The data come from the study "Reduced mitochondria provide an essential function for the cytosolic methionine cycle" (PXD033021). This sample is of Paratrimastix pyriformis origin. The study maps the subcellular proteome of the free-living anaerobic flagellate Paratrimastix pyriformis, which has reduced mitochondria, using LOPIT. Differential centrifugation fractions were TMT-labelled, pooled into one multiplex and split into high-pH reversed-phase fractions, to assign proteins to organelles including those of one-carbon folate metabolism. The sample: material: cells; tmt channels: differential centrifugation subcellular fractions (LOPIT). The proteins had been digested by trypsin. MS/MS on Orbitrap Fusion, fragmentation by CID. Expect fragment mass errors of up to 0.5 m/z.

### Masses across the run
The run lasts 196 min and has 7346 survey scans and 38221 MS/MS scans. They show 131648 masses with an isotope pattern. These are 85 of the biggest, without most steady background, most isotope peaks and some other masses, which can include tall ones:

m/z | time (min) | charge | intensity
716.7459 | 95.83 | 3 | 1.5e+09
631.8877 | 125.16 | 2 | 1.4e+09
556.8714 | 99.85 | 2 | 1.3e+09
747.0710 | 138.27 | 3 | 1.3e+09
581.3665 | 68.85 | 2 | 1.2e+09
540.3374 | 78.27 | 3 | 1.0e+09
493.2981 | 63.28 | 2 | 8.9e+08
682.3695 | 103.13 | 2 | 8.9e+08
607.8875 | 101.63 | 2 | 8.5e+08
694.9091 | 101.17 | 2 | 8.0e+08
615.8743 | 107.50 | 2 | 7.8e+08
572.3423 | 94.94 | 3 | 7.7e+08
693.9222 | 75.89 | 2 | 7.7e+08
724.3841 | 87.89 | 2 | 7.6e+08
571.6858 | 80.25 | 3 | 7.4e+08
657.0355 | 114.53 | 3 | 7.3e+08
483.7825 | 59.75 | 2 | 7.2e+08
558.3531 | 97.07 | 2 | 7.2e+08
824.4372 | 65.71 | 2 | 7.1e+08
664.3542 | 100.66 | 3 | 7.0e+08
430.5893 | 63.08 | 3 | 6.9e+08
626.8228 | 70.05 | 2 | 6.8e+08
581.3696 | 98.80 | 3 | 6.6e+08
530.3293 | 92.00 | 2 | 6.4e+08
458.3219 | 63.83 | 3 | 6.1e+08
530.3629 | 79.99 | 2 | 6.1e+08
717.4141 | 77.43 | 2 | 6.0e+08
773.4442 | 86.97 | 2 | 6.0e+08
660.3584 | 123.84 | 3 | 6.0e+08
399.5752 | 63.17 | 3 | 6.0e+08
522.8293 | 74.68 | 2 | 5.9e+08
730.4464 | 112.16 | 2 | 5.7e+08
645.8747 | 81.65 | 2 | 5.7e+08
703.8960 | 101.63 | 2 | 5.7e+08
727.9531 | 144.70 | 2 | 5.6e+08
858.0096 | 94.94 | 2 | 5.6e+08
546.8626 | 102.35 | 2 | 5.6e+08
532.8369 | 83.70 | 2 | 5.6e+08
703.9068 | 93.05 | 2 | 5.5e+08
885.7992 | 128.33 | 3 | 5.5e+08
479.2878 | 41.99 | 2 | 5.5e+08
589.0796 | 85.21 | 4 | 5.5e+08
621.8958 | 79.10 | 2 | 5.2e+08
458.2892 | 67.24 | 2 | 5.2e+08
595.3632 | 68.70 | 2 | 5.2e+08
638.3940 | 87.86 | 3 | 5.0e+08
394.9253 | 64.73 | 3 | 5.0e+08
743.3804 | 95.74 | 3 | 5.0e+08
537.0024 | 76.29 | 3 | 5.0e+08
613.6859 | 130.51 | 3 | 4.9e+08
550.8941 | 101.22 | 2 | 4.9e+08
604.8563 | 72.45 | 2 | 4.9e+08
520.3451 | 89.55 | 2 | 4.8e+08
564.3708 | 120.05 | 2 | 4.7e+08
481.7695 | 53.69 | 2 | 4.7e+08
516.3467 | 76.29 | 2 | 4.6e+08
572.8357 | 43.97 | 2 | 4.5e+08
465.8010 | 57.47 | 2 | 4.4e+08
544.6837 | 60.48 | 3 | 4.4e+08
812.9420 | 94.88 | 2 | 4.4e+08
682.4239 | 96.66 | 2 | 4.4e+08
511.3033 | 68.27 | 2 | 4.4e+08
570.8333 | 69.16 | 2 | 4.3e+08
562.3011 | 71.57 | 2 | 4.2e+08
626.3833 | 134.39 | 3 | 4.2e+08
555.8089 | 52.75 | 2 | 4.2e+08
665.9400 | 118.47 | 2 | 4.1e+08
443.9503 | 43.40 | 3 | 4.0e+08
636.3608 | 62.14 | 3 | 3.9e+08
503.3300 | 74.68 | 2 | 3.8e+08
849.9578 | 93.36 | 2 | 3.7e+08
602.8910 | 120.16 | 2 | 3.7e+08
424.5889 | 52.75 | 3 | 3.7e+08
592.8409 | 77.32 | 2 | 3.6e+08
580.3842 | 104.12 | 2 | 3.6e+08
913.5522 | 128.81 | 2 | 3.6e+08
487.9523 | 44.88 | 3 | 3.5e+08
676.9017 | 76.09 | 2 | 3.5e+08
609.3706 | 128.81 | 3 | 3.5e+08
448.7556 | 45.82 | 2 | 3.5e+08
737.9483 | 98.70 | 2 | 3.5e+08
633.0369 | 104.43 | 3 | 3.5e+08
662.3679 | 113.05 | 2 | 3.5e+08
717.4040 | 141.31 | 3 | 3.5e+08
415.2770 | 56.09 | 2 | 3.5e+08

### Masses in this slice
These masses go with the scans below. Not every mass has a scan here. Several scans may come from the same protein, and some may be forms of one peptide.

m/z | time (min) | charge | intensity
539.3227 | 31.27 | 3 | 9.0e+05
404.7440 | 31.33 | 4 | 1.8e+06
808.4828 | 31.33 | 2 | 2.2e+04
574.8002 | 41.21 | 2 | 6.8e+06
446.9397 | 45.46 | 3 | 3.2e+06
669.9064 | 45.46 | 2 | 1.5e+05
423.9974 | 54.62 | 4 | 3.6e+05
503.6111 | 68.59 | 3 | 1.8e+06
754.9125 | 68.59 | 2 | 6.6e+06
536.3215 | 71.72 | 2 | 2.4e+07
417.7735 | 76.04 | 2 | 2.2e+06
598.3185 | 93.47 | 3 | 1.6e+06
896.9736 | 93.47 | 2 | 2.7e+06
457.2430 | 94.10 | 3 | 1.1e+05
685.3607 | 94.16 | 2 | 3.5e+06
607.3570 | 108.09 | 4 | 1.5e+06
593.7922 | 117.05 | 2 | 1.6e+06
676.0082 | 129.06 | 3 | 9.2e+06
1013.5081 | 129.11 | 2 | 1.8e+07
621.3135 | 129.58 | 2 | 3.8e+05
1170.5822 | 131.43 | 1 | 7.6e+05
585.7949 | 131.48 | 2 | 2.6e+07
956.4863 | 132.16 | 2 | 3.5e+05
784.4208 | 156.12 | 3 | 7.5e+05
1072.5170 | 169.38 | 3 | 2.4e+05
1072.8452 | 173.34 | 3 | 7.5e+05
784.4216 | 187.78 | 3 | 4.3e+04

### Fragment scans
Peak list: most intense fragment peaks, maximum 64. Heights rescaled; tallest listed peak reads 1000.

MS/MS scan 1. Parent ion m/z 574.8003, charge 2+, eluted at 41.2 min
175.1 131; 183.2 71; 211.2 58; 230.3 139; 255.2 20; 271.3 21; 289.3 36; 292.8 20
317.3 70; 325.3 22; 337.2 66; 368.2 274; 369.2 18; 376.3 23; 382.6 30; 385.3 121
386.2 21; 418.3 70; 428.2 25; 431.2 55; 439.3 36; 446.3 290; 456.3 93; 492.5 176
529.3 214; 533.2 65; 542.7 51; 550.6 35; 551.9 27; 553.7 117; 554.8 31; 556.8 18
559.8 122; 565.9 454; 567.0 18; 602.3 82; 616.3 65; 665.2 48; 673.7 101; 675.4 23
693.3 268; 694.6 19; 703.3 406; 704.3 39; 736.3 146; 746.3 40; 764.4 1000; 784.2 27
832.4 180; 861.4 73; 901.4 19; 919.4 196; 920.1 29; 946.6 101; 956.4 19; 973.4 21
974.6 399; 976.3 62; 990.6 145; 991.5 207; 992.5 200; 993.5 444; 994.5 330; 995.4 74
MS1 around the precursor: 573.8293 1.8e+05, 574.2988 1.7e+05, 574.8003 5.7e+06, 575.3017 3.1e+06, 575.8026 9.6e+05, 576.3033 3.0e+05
Match: [TMT6plex]-SESC[Carbamidomethyl]APIR
Probability: 99%
Assigned peaks: y1 at 175.1 | y3 at 385.3 | y4 at 456.3 | y5 at 616.3 | y6 at 703.3 | y7 at 832.4 | b1 at 317.3 | b2 at 446.3 | b3 at 533.2 | b4 at 693.3 | b5 at 764.4 | b6 at 861.4 | b7 at 974.6 | y2-NH3 at 271.3 | y3-NH3 at 368.2 | y4-NH3 at 439.3 | b2-H2O at 428.2 | b4-H2O at 675.4 | b5-H2O at 746.3 | a1 at 289.3 | a2 at 418.3 | precursor-H2O(2+) at 565.9 | y3-NH3+i at 369.2 | y3+i at 386.2 | y6+i at 704.3

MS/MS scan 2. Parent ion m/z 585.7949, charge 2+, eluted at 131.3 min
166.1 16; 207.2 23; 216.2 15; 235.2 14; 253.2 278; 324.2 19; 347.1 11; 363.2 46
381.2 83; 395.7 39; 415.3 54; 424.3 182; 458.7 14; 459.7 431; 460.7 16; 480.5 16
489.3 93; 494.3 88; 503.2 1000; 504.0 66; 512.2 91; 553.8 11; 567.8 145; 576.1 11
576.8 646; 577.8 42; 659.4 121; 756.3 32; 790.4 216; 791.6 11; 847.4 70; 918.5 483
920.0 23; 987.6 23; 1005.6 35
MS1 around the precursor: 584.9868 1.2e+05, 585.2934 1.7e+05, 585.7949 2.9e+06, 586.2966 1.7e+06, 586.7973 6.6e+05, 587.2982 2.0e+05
Match: [TMT6plex]-ANPFMGASF
Probability: 99%
Assigned peaks: y1 at 166.1 | y2 at 253.2 | y3 at 324.2 | y4 at 381.2 | y7 at 756.3 | b2 at 415.3 | b5 at 790.4 | b6 at 847.4 | b7 at 918.5 | b8 at 1005.6 | y4-H2O at 363.2 | b8-H2O at 987.6 | b3-H2O or y5-H2O at 494.3 | y5 or b3 at 512.2 | b4 or y6 at 659.4 | precursor-H2O(2+) at 576.8

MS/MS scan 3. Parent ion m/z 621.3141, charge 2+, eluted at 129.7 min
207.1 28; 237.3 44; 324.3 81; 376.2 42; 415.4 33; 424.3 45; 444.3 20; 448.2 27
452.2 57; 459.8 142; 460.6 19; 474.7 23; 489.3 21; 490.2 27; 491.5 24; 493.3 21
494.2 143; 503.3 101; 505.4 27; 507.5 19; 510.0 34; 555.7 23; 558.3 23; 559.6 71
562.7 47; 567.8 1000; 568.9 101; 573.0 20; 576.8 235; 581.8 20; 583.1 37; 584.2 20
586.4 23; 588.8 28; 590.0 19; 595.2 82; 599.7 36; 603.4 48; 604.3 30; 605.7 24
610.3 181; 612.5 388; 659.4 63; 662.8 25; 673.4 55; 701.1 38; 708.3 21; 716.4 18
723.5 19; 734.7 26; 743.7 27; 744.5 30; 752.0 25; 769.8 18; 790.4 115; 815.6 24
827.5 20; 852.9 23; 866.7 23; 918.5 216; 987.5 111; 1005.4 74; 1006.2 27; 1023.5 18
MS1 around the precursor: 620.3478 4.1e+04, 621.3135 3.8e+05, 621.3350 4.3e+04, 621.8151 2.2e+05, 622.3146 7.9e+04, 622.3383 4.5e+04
Compared with scan 2, this peptide measures about 71.04 Da heavier. Recurring here: that scan's b2, b5, b7 and b8. Shifted by that mass: scan 2's y1 to 237.3 (y2 here), y2 to 324.3 (y3 here), y4 to 452.2 (y5 here), y7 to 827.5 (y8 here).
Match: [TMT6plex]-ANPFMGASFA
Probability: 99%
Assigned peaks: y2 at 237.3 | y3 at 324.3 | y5 at 452.2 | y6 at 583.1 | y8 at 827.5 | b2 at 415.4 | b4 at 659.4 | b5 at 790.4 | b7 at 918.5 | b8 at 1005.4 | b3-H2O at 494.2 | b8-H2O at 987.5 | precursor-H2O(2+) at 612.5

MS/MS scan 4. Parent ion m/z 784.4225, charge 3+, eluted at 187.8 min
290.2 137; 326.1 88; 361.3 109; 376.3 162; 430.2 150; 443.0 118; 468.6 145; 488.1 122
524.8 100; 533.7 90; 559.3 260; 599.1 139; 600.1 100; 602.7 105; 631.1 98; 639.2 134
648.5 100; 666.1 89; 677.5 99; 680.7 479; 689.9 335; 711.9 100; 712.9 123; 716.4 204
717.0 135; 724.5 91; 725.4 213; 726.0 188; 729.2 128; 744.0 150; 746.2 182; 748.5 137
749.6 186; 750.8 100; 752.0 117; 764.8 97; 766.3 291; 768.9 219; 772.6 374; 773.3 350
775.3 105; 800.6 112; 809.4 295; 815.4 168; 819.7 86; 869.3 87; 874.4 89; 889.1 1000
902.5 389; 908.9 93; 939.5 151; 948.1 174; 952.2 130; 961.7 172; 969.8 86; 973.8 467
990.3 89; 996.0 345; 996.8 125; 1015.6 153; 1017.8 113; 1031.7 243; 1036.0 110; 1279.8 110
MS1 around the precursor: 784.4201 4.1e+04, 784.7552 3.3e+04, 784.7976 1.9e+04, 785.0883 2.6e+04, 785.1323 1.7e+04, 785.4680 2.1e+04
Match: [TMT6plex]-LTALFAEC[Carbamidomethyl]GSVASVEILADR
Probability: 90%
Assigned peaks: y2 at 290.2 | y3 at 361.3 | y6 at 716.4 | y7 at 815.4 | y8 at 902.5 | y9 at 973.8 | b10 at 1279.8 | b11(2+) at 689.9 | b12(2+) at 725.4 | b13(2+) at 768.9 | b16(2+) at 939.5 | b17(2+) at 996.0 | b18(2+) at 1031.7

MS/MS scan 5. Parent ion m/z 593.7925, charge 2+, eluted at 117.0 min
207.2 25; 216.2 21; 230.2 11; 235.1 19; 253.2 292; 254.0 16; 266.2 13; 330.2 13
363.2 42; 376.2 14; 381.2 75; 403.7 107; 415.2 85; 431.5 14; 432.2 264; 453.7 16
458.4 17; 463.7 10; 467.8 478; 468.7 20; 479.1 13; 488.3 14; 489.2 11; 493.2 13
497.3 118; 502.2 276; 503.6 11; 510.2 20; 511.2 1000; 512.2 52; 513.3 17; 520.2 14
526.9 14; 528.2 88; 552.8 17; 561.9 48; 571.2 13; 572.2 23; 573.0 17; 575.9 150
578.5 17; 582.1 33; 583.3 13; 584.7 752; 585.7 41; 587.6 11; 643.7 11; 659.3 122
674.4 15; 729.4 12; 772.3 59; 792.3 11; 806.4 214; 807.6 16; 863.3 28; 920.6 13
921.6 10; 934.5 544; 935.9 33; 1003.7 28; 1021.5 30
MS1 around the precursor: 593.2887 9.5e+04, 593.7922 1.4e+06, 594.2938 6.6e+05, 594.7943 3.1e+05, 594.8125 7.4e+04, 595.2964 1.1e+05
Against scan 2, this peptide measures about 16.00 Da heavier. The peaks in common include scan 2's b2, y2 and y4. Moved by the same mass: scan 2's b5 to 806.4, b6 to 863.3, b7 to 934.5, b8 to 1021.5, y7 to 772.3.
Match: [TMT6plex]-ANPFM[Oxidation]GASF
Probability: 99%
Assigned peaks: y2 at 253.2 | y4 at 381.2 | y5 at 528.2 | y7 at 772.3 | b2 at 415.2 | b4 at 659.3 | b5 at 806.4 | b6 at 863.3 | b7 at 934.5 | b8 at 1021.5 | y4-H2O at 363.2 | precursor-H2O(2+) at 584.7 | b5+i at 807.6

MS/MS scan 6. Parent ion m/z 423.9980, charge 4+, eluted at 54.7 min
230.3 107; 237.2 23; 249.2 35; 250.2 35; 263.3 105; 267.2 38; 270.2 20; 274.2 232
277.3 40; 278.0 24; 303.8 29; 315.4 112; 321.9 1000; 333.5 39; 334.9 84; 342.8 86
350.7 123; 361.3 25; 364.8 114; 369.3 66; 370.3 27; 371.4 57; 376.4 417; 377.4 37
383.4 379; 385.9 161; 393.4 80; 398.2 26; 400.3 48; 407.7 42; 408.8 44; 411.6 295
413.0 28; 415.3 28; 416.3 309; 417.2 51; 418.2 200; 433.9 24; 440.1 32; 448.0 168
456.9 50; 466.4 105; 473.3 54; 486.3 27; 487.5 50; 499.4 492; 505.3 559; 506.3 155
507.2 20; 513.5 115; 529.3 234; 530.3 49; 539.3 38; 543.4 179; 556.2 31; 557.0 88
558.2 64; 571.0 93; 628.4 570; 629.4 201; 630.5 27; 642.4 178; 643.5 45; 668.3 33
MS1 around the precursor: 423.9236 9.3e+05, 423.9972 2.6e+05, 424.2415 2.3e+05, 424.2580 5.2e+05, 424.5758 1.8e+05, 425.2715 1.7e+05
Match: [TMT6plex]-WHDK[TMT6plex]EYK[TMT6plex]
Probability: 90%
Assigned peaks: y1 at 376.4 | y2 at 539.3 | y5(2+) at 571.0 | b1 at 416.3 | b5(3+) at 385.9 | b3(2+) or y3(2+) at 334.9 | y4(3+) or b4(3+) at 342.8 | y4(2+) or b4(2+) at 513.5 | y1+i at 377.4 | b1+i at 417.2

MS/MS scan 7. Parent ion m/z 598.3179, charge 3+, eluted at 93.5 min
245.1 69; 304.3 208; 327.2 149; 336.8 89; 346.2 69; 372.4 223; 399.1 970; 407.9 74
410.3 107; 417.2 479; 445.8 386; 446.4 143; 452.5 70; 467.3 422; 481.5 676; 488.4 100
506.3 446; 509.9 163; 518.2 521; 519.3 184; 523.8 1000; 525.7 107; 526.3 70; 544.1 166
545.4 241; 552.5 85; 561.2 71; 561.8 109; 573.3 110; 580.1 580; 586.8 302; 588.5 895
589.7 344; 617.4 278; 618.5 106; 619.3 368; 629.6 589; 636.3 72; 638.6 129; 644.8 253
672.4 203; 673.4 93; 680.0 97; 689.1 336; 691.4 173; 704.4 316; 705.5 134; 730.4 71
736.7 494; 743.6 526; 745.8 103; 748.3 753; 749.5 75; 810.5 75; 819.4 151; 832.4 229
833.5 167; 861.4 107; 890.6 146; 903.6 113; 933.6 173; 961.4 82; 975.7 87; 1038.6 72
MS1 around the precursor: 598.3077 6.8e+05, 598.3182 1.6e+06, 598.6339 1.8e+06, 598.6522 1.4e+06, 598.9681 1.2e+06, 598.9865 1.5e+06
Match: [TMT6plex]-DGNGVAFAQSVTIER
Probability: 99%
Assigned peaks: y2 at 304.3 | y3 at 417.2 | y4 at 518.2 | y5 at 617.4 | y6 at 704.4 | y7 at 832.4 | y8 at 903.6 | y8(2+) at 452.5 | y9(2+) at 525.7 | y10(2+) at 561.2 | b4 at 573.3 | b5 at 672.4 | b6 at 743.6 | b7 at 890.6 | b7(2+) at 445.8 | b8 at 961.4 | b8(2+) at 481.5 | b11(2+) at 638.6 | b12(2+) at 689.1 | b13(2+) at 745.8 | y7-H2O(2+) at 407.9 | y10-H2O(2+) at 552.5 | b10-H2O(2+) at 580.1 | b11-H2O(2+) at 629.6 | b12-H2O(2+) at 680.0 | a3 at 488.4 | b9(2+) or a4 at 545.4 | y4+i at 519.3 | y5+i at 618.5 | b5+i at 673.4 | y6+i at 705.5

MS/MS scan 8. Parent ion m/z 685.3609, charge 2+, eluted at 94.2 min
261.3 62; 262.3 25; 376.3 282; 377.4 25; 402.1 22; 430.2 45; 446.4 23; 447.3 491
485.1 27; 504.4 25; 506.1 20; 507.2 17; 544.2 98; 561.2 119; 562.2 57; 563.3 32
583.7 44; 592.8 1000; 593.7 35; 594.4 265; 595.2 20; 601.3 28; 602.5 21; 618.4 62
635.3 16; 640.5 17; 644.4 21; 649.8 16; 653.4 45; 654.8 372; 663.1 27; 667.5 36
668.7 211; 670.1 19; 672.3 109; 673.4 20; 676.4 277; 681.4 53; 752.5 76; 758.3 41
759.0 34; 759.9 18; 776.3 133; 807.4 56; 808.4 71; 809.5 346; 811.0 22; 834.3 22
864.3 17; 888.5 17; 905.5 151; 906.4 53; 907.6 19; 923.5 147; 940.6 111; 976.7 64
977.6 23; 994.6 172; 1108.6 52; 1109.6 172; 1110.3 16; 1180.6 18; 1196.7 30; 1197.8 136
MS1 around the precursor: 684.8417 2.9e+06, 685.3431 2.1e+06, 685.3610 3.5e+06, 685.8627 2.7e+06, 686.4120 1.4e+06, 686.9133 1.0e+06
Match: ANPFMGASFAK[TMT6plex]
Probability: 99%
Assigned peaks: y1 at 376.3 | y2 at 447.3 | y3 at 594.4 | y4 at 681.4 | y5 at 752.5 | y6 at 809.5 | y7 at 940.6 | y9(2+) at 592.8 | b4 at 430.2 | b5 at 561.2 | b6 at 618.4 | b8 at 776.3 | b10 at 994.6 | b6-NH3 at 601.3 | b7-NH3 at 672.3 | b8-H2O at 758.3 | b9-H2O at 905.5 | b5-NH3 or y8(2+) at 544.2 | y7-NH3 or b9 at 923.5 | precursor-H2O(2+) at 676.4 | y1+i at 377.4 | b5+i at 562.2 | y3+i at 595.2 | b7-NH3+i at 673.4

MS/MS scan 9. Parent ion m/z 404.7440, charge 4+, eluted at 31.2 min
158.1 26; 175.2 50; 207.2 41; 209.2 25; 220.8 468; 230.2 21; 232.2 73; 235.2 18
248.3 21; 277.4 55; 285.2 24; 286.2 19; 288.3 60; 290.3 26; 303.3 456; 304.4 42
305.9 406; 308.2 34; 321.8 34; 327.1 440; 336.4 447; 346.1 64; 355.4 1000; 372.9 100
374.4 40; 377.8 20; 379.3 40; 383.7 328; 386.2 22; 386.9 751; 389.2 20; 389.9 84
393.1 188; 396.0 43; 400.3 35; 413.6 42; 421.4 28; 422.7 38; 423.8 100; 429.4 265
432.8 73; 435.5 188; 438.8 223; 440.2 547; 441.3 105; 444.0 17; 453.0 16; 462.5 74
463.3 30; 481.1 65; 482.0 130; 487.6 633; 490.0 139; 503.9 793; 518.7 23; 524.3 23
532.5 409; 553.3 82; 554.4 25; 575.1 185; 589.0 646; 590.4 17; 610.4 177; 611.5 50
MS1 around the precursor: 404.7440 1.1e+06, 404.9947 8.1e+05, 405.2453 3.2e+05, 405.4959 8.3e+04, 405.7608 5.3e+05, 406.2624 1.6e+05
Match: [TMT6plex]-GAGK[TMT6plex]PHGLHAGR
Probability: 99%
Assigned peaks: y1 at 175.2 | y2 at 232.2 | y3 at 303.3 | y4 at 440.2 | y4(2+) at 220.8 | y5 at 553.3 | y6 at 610.4 | y6(2+) at 305.9 | y7(2+) at 374.4 | b4(2+) at 386.9 | b5(2+) at 435.5 | b6(2+) at 503.9 | b6(3+) at 336.4 | b7(2+) at 532.5 | b7(3+) at 355.4 | b8(2+) at 589.0 | b8(3+) at 393.1 | b9(3+) at 438.8 | y4+i at 441.3 | y5+i at 554.4 | y6+i at 611.5

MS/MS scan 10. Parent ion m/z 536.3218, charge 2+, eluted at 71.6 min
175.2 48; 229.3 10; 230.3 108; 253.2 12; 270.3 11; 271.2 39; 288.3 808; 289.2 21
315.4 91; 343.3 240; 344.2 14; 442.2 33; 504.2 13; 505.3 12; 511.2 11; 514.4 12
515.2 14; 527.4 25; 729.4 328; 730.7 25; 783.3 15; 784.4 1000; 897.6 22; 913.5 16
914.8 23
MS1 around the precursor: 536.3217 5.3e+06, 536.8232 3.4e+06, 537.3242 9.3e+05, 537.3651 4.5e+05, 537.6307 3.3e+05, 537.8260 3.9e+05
Match: [TMT6plex]-IPAGTDLR
Probability: 99%
Assigned peaks: y1 at 175.2 | y2 at 288.3 | y7 at 729.4 | b1 at 343.3 | b6 at 784.4 | b7 at 897.6 | y2-NH3 at 271.2 | a1 at 315.4 | precursor-H2O(2+) at 527.4

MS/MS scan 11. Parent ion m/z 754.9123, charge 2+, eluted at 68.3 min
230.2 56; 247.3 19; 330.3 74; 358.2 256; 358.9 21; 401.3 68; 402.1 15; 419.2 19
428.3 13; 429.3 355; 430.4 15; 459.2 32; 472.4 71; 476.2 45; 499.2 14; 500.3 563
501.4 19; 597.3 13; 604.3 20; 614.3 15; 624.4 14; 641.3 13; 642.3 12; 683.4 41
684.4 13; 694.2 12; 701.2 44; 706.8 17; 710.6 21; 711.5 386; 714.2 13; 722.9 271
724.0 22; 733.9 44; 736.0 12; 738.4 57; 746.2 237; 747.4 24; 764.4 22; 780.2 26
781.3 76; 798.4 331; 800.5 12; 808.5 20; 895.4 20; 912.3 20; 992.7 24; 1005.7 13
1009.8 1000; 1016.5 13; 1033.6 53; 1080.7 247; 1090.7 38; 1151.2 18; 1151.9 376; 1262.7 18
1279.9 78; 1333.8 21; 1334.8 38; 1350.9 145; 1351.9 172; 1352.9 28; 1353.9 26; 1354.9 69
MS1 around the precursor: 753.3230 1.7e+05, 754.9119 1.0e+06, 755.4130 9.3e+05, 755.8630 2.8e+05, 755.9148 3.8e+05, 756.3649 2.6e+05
Match: [TMT6plex]-QAAPNPPQGPFR
Probability: 99%
Assigned peaks: y4 at 476.2 | y6 at 701.2 | y7 at 798.4 | y8 at 912.3 | y9 at 1009.8 | y10 at 1080.7 | y11 at 1151.9 | b1 at 358.2 | b2 at 429.3 | b3 at 500.3 | b5 at 711.5 | b6 at 808.5 | b8 at 1033.6 | b9 at 1090.7 | b11 at 1334.8 | y4-NH3 at 459.2 | y7-NH3 at 781.3 | a1 at 330.3 | a3 at 472.4 | precursor-H2O(2+) at 746.2 | b2+i at 430.4 | b3+i at 501.4

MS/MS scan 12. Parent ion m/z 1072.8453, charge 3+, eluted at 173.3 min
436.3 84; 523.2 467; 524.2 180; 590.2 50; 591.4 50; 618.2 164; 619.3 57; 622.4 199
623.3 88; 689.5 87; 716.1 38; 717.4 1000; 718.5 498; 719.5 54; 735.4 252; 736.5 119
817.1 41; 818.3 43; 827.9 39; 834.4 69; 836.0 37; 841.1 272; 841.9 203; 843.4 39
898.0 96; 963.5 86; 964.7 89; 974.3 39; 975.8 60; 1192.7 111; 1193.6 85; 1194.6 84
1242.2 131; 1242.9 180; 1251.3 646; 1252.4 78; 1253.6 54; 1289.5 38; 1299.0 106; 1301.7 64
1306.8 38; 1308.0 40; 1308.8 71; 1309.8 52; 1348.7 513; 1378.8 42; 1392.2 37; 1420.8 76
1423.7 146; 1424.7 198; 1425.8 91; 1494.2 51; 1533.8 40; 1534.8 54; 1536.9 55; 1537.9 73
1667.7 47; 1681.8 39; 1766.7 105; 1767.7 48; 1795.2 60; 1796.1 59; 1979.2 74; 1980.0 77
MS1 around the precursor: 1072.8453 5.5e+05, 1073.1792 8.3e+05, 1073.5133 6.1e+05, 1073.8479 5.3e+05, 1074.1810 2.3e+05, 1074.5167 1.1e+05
Match: [TMT6plex]-IGAFVPC[Carbamidomethyl]DGC[Carbamidomethyl]LN[Deamidated]FIDDNDEVLVSGFGR
Probability: 45%
Other candidates: [TMT6plex]-IGAFVPC[Carbamidomethyl]DGC[Carbamidomethyl]LNFIDDN[Deamidated]DEVLVSGFGR (confidence 40%); something else (confidence 15%)
The site of the modification is ambiguous.
Assigned peaks (top candidate): y4 at 436.3 | y5 at 523.2 | y6 at 622.4 | y7 at 735.4 | y8 at 834.4 | y9 at 963.5 | b4 at 618.2 | b5 at 717.4 | b12 at 1534.8 | b13 at 1681.8 | b14(2+) at 898.0 | a5 at 689.5 | y5+i at 524.2 | b4+i at 619.3 | y6+i at 623.3 | b5+i at 718.5 | y7+i at 736.5

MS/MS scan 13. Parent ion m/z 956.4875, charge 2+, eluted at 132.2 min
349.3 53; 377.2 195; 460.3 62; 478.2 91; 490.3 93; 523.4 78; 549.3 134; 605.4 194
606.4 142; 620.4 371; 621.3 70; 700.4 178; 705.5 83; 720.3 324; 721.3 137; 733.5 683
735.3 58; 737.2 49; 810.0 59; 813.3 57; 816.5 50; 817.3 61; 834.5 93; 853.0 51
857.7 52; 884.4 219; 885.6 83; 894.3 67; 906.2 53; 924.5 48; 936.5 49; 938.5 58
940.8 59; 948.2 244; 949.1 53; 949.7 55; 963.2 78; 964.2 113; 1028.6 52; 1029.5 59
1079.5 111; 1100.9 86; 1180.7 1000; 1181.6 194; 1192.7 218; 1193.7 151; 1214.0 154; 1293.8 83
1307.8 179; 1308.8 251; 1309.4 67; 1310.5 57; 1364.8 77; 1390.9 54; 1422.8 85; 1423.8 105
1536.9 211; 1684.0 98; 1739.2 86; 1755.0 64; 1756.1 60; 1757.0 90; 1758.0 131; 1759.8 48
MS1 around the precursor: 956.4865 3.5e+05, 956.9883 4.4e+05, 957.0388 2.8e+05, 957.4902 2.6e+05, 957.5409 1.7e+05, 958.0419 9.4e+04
Match: [TMT6plex]-FIDDNDEVLVSGFGR
Probability: 99%
Assigned peaks: y5 at 523.4 | y7 at 735.3 | y11 at 1192.7 | y12 at 1307.8 | y13 at 1422.8 | b1 at 377.2 | b2 at 490.3 | b3 at 605.4 | b4 at 720.3 | a1 at 349.3 | b5 or y8 at 834.5 | b4+i at 721.3 | y11+i at 1193.7

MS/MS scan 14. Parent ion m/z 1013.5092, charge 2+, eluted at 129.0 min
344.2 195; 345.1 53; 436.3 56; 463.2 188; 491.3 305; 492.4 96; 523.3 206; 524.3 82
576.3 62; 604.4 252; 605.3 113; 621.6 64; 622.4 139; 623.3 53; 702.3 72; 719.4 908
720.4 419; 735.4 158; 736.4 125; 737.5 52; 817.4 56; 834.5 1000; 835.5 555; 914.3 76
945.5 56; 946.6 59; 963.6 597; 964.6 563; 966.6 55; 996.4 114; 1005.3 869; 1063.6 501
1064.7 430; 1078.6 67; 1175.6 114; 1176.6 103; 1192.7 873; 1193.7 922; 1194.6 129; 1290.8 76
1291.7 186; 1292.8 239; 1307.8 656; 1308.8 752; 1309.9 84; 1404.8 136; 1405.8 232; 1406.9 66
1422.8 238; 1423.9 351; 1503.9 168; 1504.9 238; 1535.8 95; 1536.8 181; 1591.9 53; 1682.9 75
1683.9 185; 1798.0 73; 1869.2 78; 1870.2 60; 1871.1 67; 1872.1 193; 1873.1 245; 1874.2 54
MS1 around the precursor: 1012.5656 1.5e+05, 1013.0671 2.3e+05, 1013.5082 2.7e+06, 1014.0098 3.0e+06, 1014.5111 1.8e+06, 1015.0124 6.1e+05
Against scan 13, this peptide measures about 114.04 Da heavier. Shared peaks include scan 13's y5, y7, y11, y12 and y13. Shifted by that mass: that scan's b1 to 491.3 (b2 here), b2 to 604.4 (b3 here), b3 to 719.4 (b4 here).
Match: [TMT6plex]-NFIDDNDEVLVSGFGR
Probability: 99%
Assigned peaks: y4 at 436.3 | y5 at 523.3 | y6 at 622.4 | y7 at 735.4 | y9 at 963.6 | y10 at 1078.6 | y11 at 1192.7 | y12 at 1307.8 | y13 at 1422.8 | y14 at 1535.8 | y15 at 1682.9 | b1 at 344.2 | b2 at 491.3 | b3 at 604.4 | b4 at 719.4 | b7 at 1063.6 | b9 at 1291.7 | b10 at 1404.8 | b11 at 1503.9 | y9-H2O at 945.5 | y9-NH3 at 946.6 | b4-NH3 at 702.3 | b5-NH3 at 817.4 | a2 at 463.2 | a3 at 576.3 | y8 or b5 at 834.5 | y11-NH3 or b8-NH3 at 1175.6 | b2+i at 492.4 | y5+i at 524.3 | y6+i at 623.3 | b4+i at 720.4 | b7+i at 1064.7

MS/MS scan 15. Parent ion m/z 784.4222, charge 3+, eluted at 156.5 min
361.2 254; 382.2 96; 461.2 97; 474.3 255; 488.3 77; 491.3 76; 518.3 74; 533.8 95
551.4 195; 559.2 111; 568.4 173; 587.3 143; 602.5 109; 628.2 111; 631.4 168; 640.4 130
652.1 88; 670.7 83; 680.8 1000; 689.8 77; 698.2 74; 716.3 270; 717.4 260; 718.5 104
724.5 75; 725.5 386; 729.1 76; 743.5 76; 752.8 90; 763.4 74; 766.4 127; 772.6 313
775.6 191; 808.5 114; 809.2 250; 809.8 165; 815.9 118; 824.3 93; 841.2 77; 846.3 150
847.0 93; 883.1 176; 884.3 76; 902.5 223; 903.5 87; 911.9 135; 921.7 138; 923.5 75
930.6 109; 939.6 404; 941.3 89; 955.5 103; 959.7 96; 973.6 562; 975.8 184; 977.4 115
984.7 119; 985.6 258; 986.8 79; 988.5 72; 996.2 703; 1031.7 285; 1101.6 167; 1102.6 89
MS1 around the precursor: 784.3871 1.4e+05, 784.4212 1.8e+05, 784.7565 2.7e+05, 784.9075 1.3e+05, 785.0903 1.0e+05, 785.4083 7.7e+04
Same precursor as scan 4, but 31 min earlier. The peaks in common include that scan's b12(2+), b16(2+), b17(2+), b18(2+), y3, y6, y8 and y9.
Match: [TMT6plex]-LTALFAEC[Carbamidomethyl]GSVASVEILADR
Probability: 99%
Assigned peaks: y3 at 361.2 | y4 at 474.3 | y5 at 587.3 | y6 at 716.3 | y8 at 902.5 | y9 at 973.6 | b4 at 628.2 | b5 at 775.6 | b10(2+) at 640.4 | b11(2+) at 689.8 | b12(2+) at 725.5 | b15(2+) at 883.1 | b16(2+) at 939.6 | b17(2+) at 996.2 | b18(2+) at 1031.7 | y9-H2O at 955.5 | b11-H2O(2+) at 680.8 | y8+i at 903.5

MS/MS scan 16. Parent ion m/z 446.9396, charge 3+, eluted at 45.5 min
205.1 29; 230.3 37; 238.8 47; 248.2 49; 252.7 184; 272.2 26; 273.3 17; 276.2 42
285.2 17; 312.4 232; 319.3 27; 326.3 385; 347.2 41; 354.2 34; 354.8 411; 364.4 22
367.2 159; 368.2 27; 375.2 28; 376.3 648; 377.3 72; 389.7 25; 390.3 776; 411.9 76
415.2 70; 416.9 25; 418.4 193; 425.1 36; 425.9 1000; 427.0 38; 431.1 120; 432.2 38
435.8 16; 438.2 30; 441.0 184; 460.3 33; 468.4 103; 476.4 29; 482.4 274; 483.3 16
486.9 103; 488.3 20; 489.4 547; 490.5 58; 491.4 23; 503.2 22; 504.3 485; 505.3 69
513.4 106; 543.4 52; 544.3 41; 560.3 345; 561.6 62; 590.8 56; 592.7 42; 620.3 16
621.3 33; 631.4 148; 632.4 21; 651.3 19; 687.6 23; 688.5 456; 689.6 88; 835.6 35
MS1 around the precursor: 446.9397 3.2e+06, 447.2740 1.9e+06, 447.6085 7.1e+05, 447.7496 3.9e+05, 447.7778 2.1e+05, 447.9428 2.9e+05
Match: [TMT6plex]-HHFGAALK[TMT6plex]
Probability: 99%
Assigned peaks: y1 at 376.3 | y2 at 489.4 | y3 at 560.3 | y4 at 631.4 | y5 at 688.5 | y6 at 835.6 | y6(2+) at 418.4 | y7(2+) at 486.9 | b1 at 367.2 | b2 at 504.3 | b2(2+) at 252.7 | b3(2+) at 326.3 | b4(2+) at 354.8 | b5(2+) at 390.3 | b6(2+) at 425.9 | b7(2+) at 482.4 | y3-NH3 at 543.4 | precursor-H2O(3+) at 441.0 | b1+i at 368.2 | y1+i at 377.3 | y2+i at 490.5 | b2+i at 505.3 | y4+i at 632.4 | y5+i at 689.6

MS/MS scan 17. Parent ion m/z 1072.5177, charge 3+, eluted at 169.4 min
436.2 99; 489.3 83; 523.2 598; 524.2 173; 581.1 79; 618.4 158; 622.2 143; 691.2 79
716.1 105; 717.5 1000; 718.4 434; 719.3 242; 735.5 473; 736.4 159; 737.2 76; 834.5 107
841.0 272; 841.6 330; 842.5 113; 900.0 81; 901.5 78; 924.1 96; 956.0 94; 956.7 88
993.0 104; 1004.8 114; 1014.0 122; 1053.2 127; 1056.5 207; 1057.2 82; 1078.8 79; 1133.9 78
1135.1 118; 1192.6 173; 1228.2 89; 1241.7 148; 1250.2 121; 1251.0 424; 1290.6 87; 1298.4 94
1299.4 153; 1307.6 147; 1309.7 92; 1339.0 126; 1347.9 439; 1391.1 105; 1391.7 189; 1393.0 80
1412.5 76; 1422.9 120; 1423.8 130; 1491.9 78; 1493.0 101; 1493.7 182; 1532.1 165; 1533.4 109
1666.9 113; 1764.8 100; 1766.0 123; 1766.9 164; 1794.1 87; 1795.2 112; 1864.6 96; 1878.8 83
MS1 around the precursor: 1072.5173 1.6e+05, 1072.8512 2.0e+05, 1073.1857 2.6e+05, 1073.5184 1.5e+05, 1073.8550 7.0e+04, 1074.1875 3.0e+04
Relative to scan 14, this peptide measures about 1189.53 Da heavier. The peaks in common include that scan's y4, y5, y6, y7, y11 and y12.
Match: [TMT6plex]-IGAFVPC[Carbamidomethyl]DGC[Carbamidomethyl]LNFIDDNDEVLVSGFGR
Probability: 90%
Assigned peaks: y4 at 436.2 | y5 at 523.2 | y6 at 622.2 | y7 at 735.5 | y8 at 834.5 | y11 at 1192.6 | y12 at 1307.6 | y22(2+) at 1250.2 | y23(2+) at 1299.4 | b4 at 618.4 | b5 at 717.5 | b13(2+) at 841.0 | b23(2+) at 1391.1 | b25(2+) at 1493.0 | y23-H2O(2+) or y12-NH3 at 1290.6 | y5+i at 524.2 | b5+i at 718.4 | y7+i at 736.4

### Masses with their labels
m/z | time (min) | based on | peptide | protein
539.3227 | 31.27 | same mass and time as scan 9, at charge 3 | [TMT6plex]-GAGK[TMT6plex]PHGLHAGR | 40S ribosomal protein S23 (A0ABQ8UK59)
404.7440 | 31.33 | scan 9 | [TMT6plex]-GAGK[TMT6plex]PHGLHAGR | 40S ribosomal protein S23 (A0ABQ8UK59)
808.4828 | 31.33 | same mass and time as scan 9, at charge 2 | [TMT6plex]-GAGK[TMT6plex]PHGLHAGR | 40S ribosomal protein S23 (A0ABQ8UK59)
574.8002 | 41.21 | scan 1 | [TMT6plex]-SESC[Carbamidomethyl]APIR | Nuclear transport factor 2 (A0ABQ8UTJ8)
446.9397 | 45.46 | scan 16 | [TMT6plex]-HHFGAALK[TMT6plex] | 40S ribosomal protein S23 (A0ABQ8UK59)
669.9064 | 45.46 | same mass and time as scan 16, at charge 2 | [TMT6plex]-HHFGAALK[TMT6plex] | 40S ribosomal protein S23 (A0ABQ8UK59)
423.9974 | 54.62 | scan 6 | [TMT6plex]-WHDK[TMT6plex]EYK[TMT6plex] | 40S ribosomal protein S23 (A0ABQ8UK59)
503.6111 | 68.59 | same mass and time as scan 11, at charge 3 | [TMT6plex]-QAAPNPPQGPFR | Uncharacterized protein (A0ABQ8UN28)
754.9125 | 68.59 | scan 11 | [TMT6plex]-QAAPNPPQGPFR | Uncharacterized protein (A0ABQ8UN28)
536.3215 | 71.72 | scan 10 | [TMT6plex]-IPAGTDLR | Uncharacterized protein (A0ABQ8UN28)
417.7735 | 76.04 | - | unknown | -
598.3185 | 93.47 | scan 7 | [TMT6plex]-DGNGVAFAQSVTIER | Uncharacterized protein (A0ABQ8UN28)
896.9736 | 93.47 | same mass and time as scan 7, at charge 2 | [TMT6plex]-DGNGVAFAQSVTIER | Uncharacterized protein (A0ABQ8UN28)
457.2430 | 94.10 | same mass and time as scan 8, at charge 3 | ANPFMGASFAK[TMT6plex] | 40S ribosomal protein S23 (A0ABQ8UK59)
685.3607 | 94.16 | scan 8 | ANPFMGASFAK[TMT6plex] | 40S ribosomal protein S23 (A0ABQ8UK59)
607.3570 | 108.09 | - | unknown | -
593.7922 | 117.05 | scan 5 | [TMT6plex]-ANPFM[Oxidation]GASF | 40S ribosomal protein S23 (A0ABQ8UK59)
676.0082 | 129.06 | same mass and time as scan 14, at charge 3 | [TMT6plex]-NFIDDNDEVLVSGFGR | 40S ribosomal protein S23 (A0ABQ8UK59)
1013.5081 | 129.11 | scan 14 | [TMT6plex]-NFIDDNDEVLVSGFGR | 40S ribosomal protein S23 (A0ABQ8UK59)
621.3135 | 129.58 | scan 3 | [TMT6plex]-ANPFMGASFA | 40S ribosomal protein S23 (A0ABQ8UK59)
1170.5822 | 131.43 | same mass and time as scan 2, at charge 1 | [TMT6plex]-ANPFMGASF | 40S ribosomal protein S23 (A0ABQ8UK59)
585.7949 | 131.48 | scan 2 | [TMT6plex]-ANPFMGASF | 40S ribosomal protein S23 (A0ABQ8UK59)
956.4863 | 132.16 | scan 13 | [TMT6plex]-FIDDNDEVLVSGFGR | 40S ribosomal protein S23 (A0ABQ8UK59)
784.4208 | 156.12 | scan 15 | [TMT6plex]-LTALFAEC[Carbamidomethyl]GSVASVEILADR | Nuclear transport factor 2 (A0ABQ8UTJ8)
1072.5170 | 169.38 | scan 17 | [TMT6plex]-IGAFVPC[Carbamidomethyl]DGC[Carbamidomethyl]LNFIDDNDEVLVSGFGR | 40S ribosomal protein S23 (A0ABQ8UK59)
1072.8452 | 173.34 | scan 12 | [TMT6plex]-IGAFVPC[Carbamidomethyl]DGC[Carbamidomethyl]LN[Deamidated]FIDDNDEVLVSGFGR (site uncertain) | 40S ribosomal protein S23 (A0ABQ8UK59)
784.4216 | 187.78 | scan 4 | [TMT6plex]-LTALFAEC[Carbamidomethyl]GSVASVEILADR | Nuclear transport factor 2 (A0ABQ8UTJ8)

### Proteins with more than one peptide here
- Scans 1, 4 and 15: 2 peptides of Nuclear transport factor 2 (PAPYR_1340, A0ABQ8UTJ8). These scans cover residues 60-67 and 308-327 of its 470 residues.
- Scans 2, 3, 5, 6, 8, 9, 12, 13, 14, 16 and 17: 9 peptides of 40S ribosomal protein S23 (PAPYR_5331, A0ABQ8UK59). These scans cover residues 513-524, 535-541, 543-561 and 594-620 of its 656 residues.
- Scans 7, 10 and 11: 3 peptides of Uncharacterized protein (PAPYR_3225, A0ABQ8UN28). These scans cover residues 22-29, 142-153 and 251-265 of its 328 residues.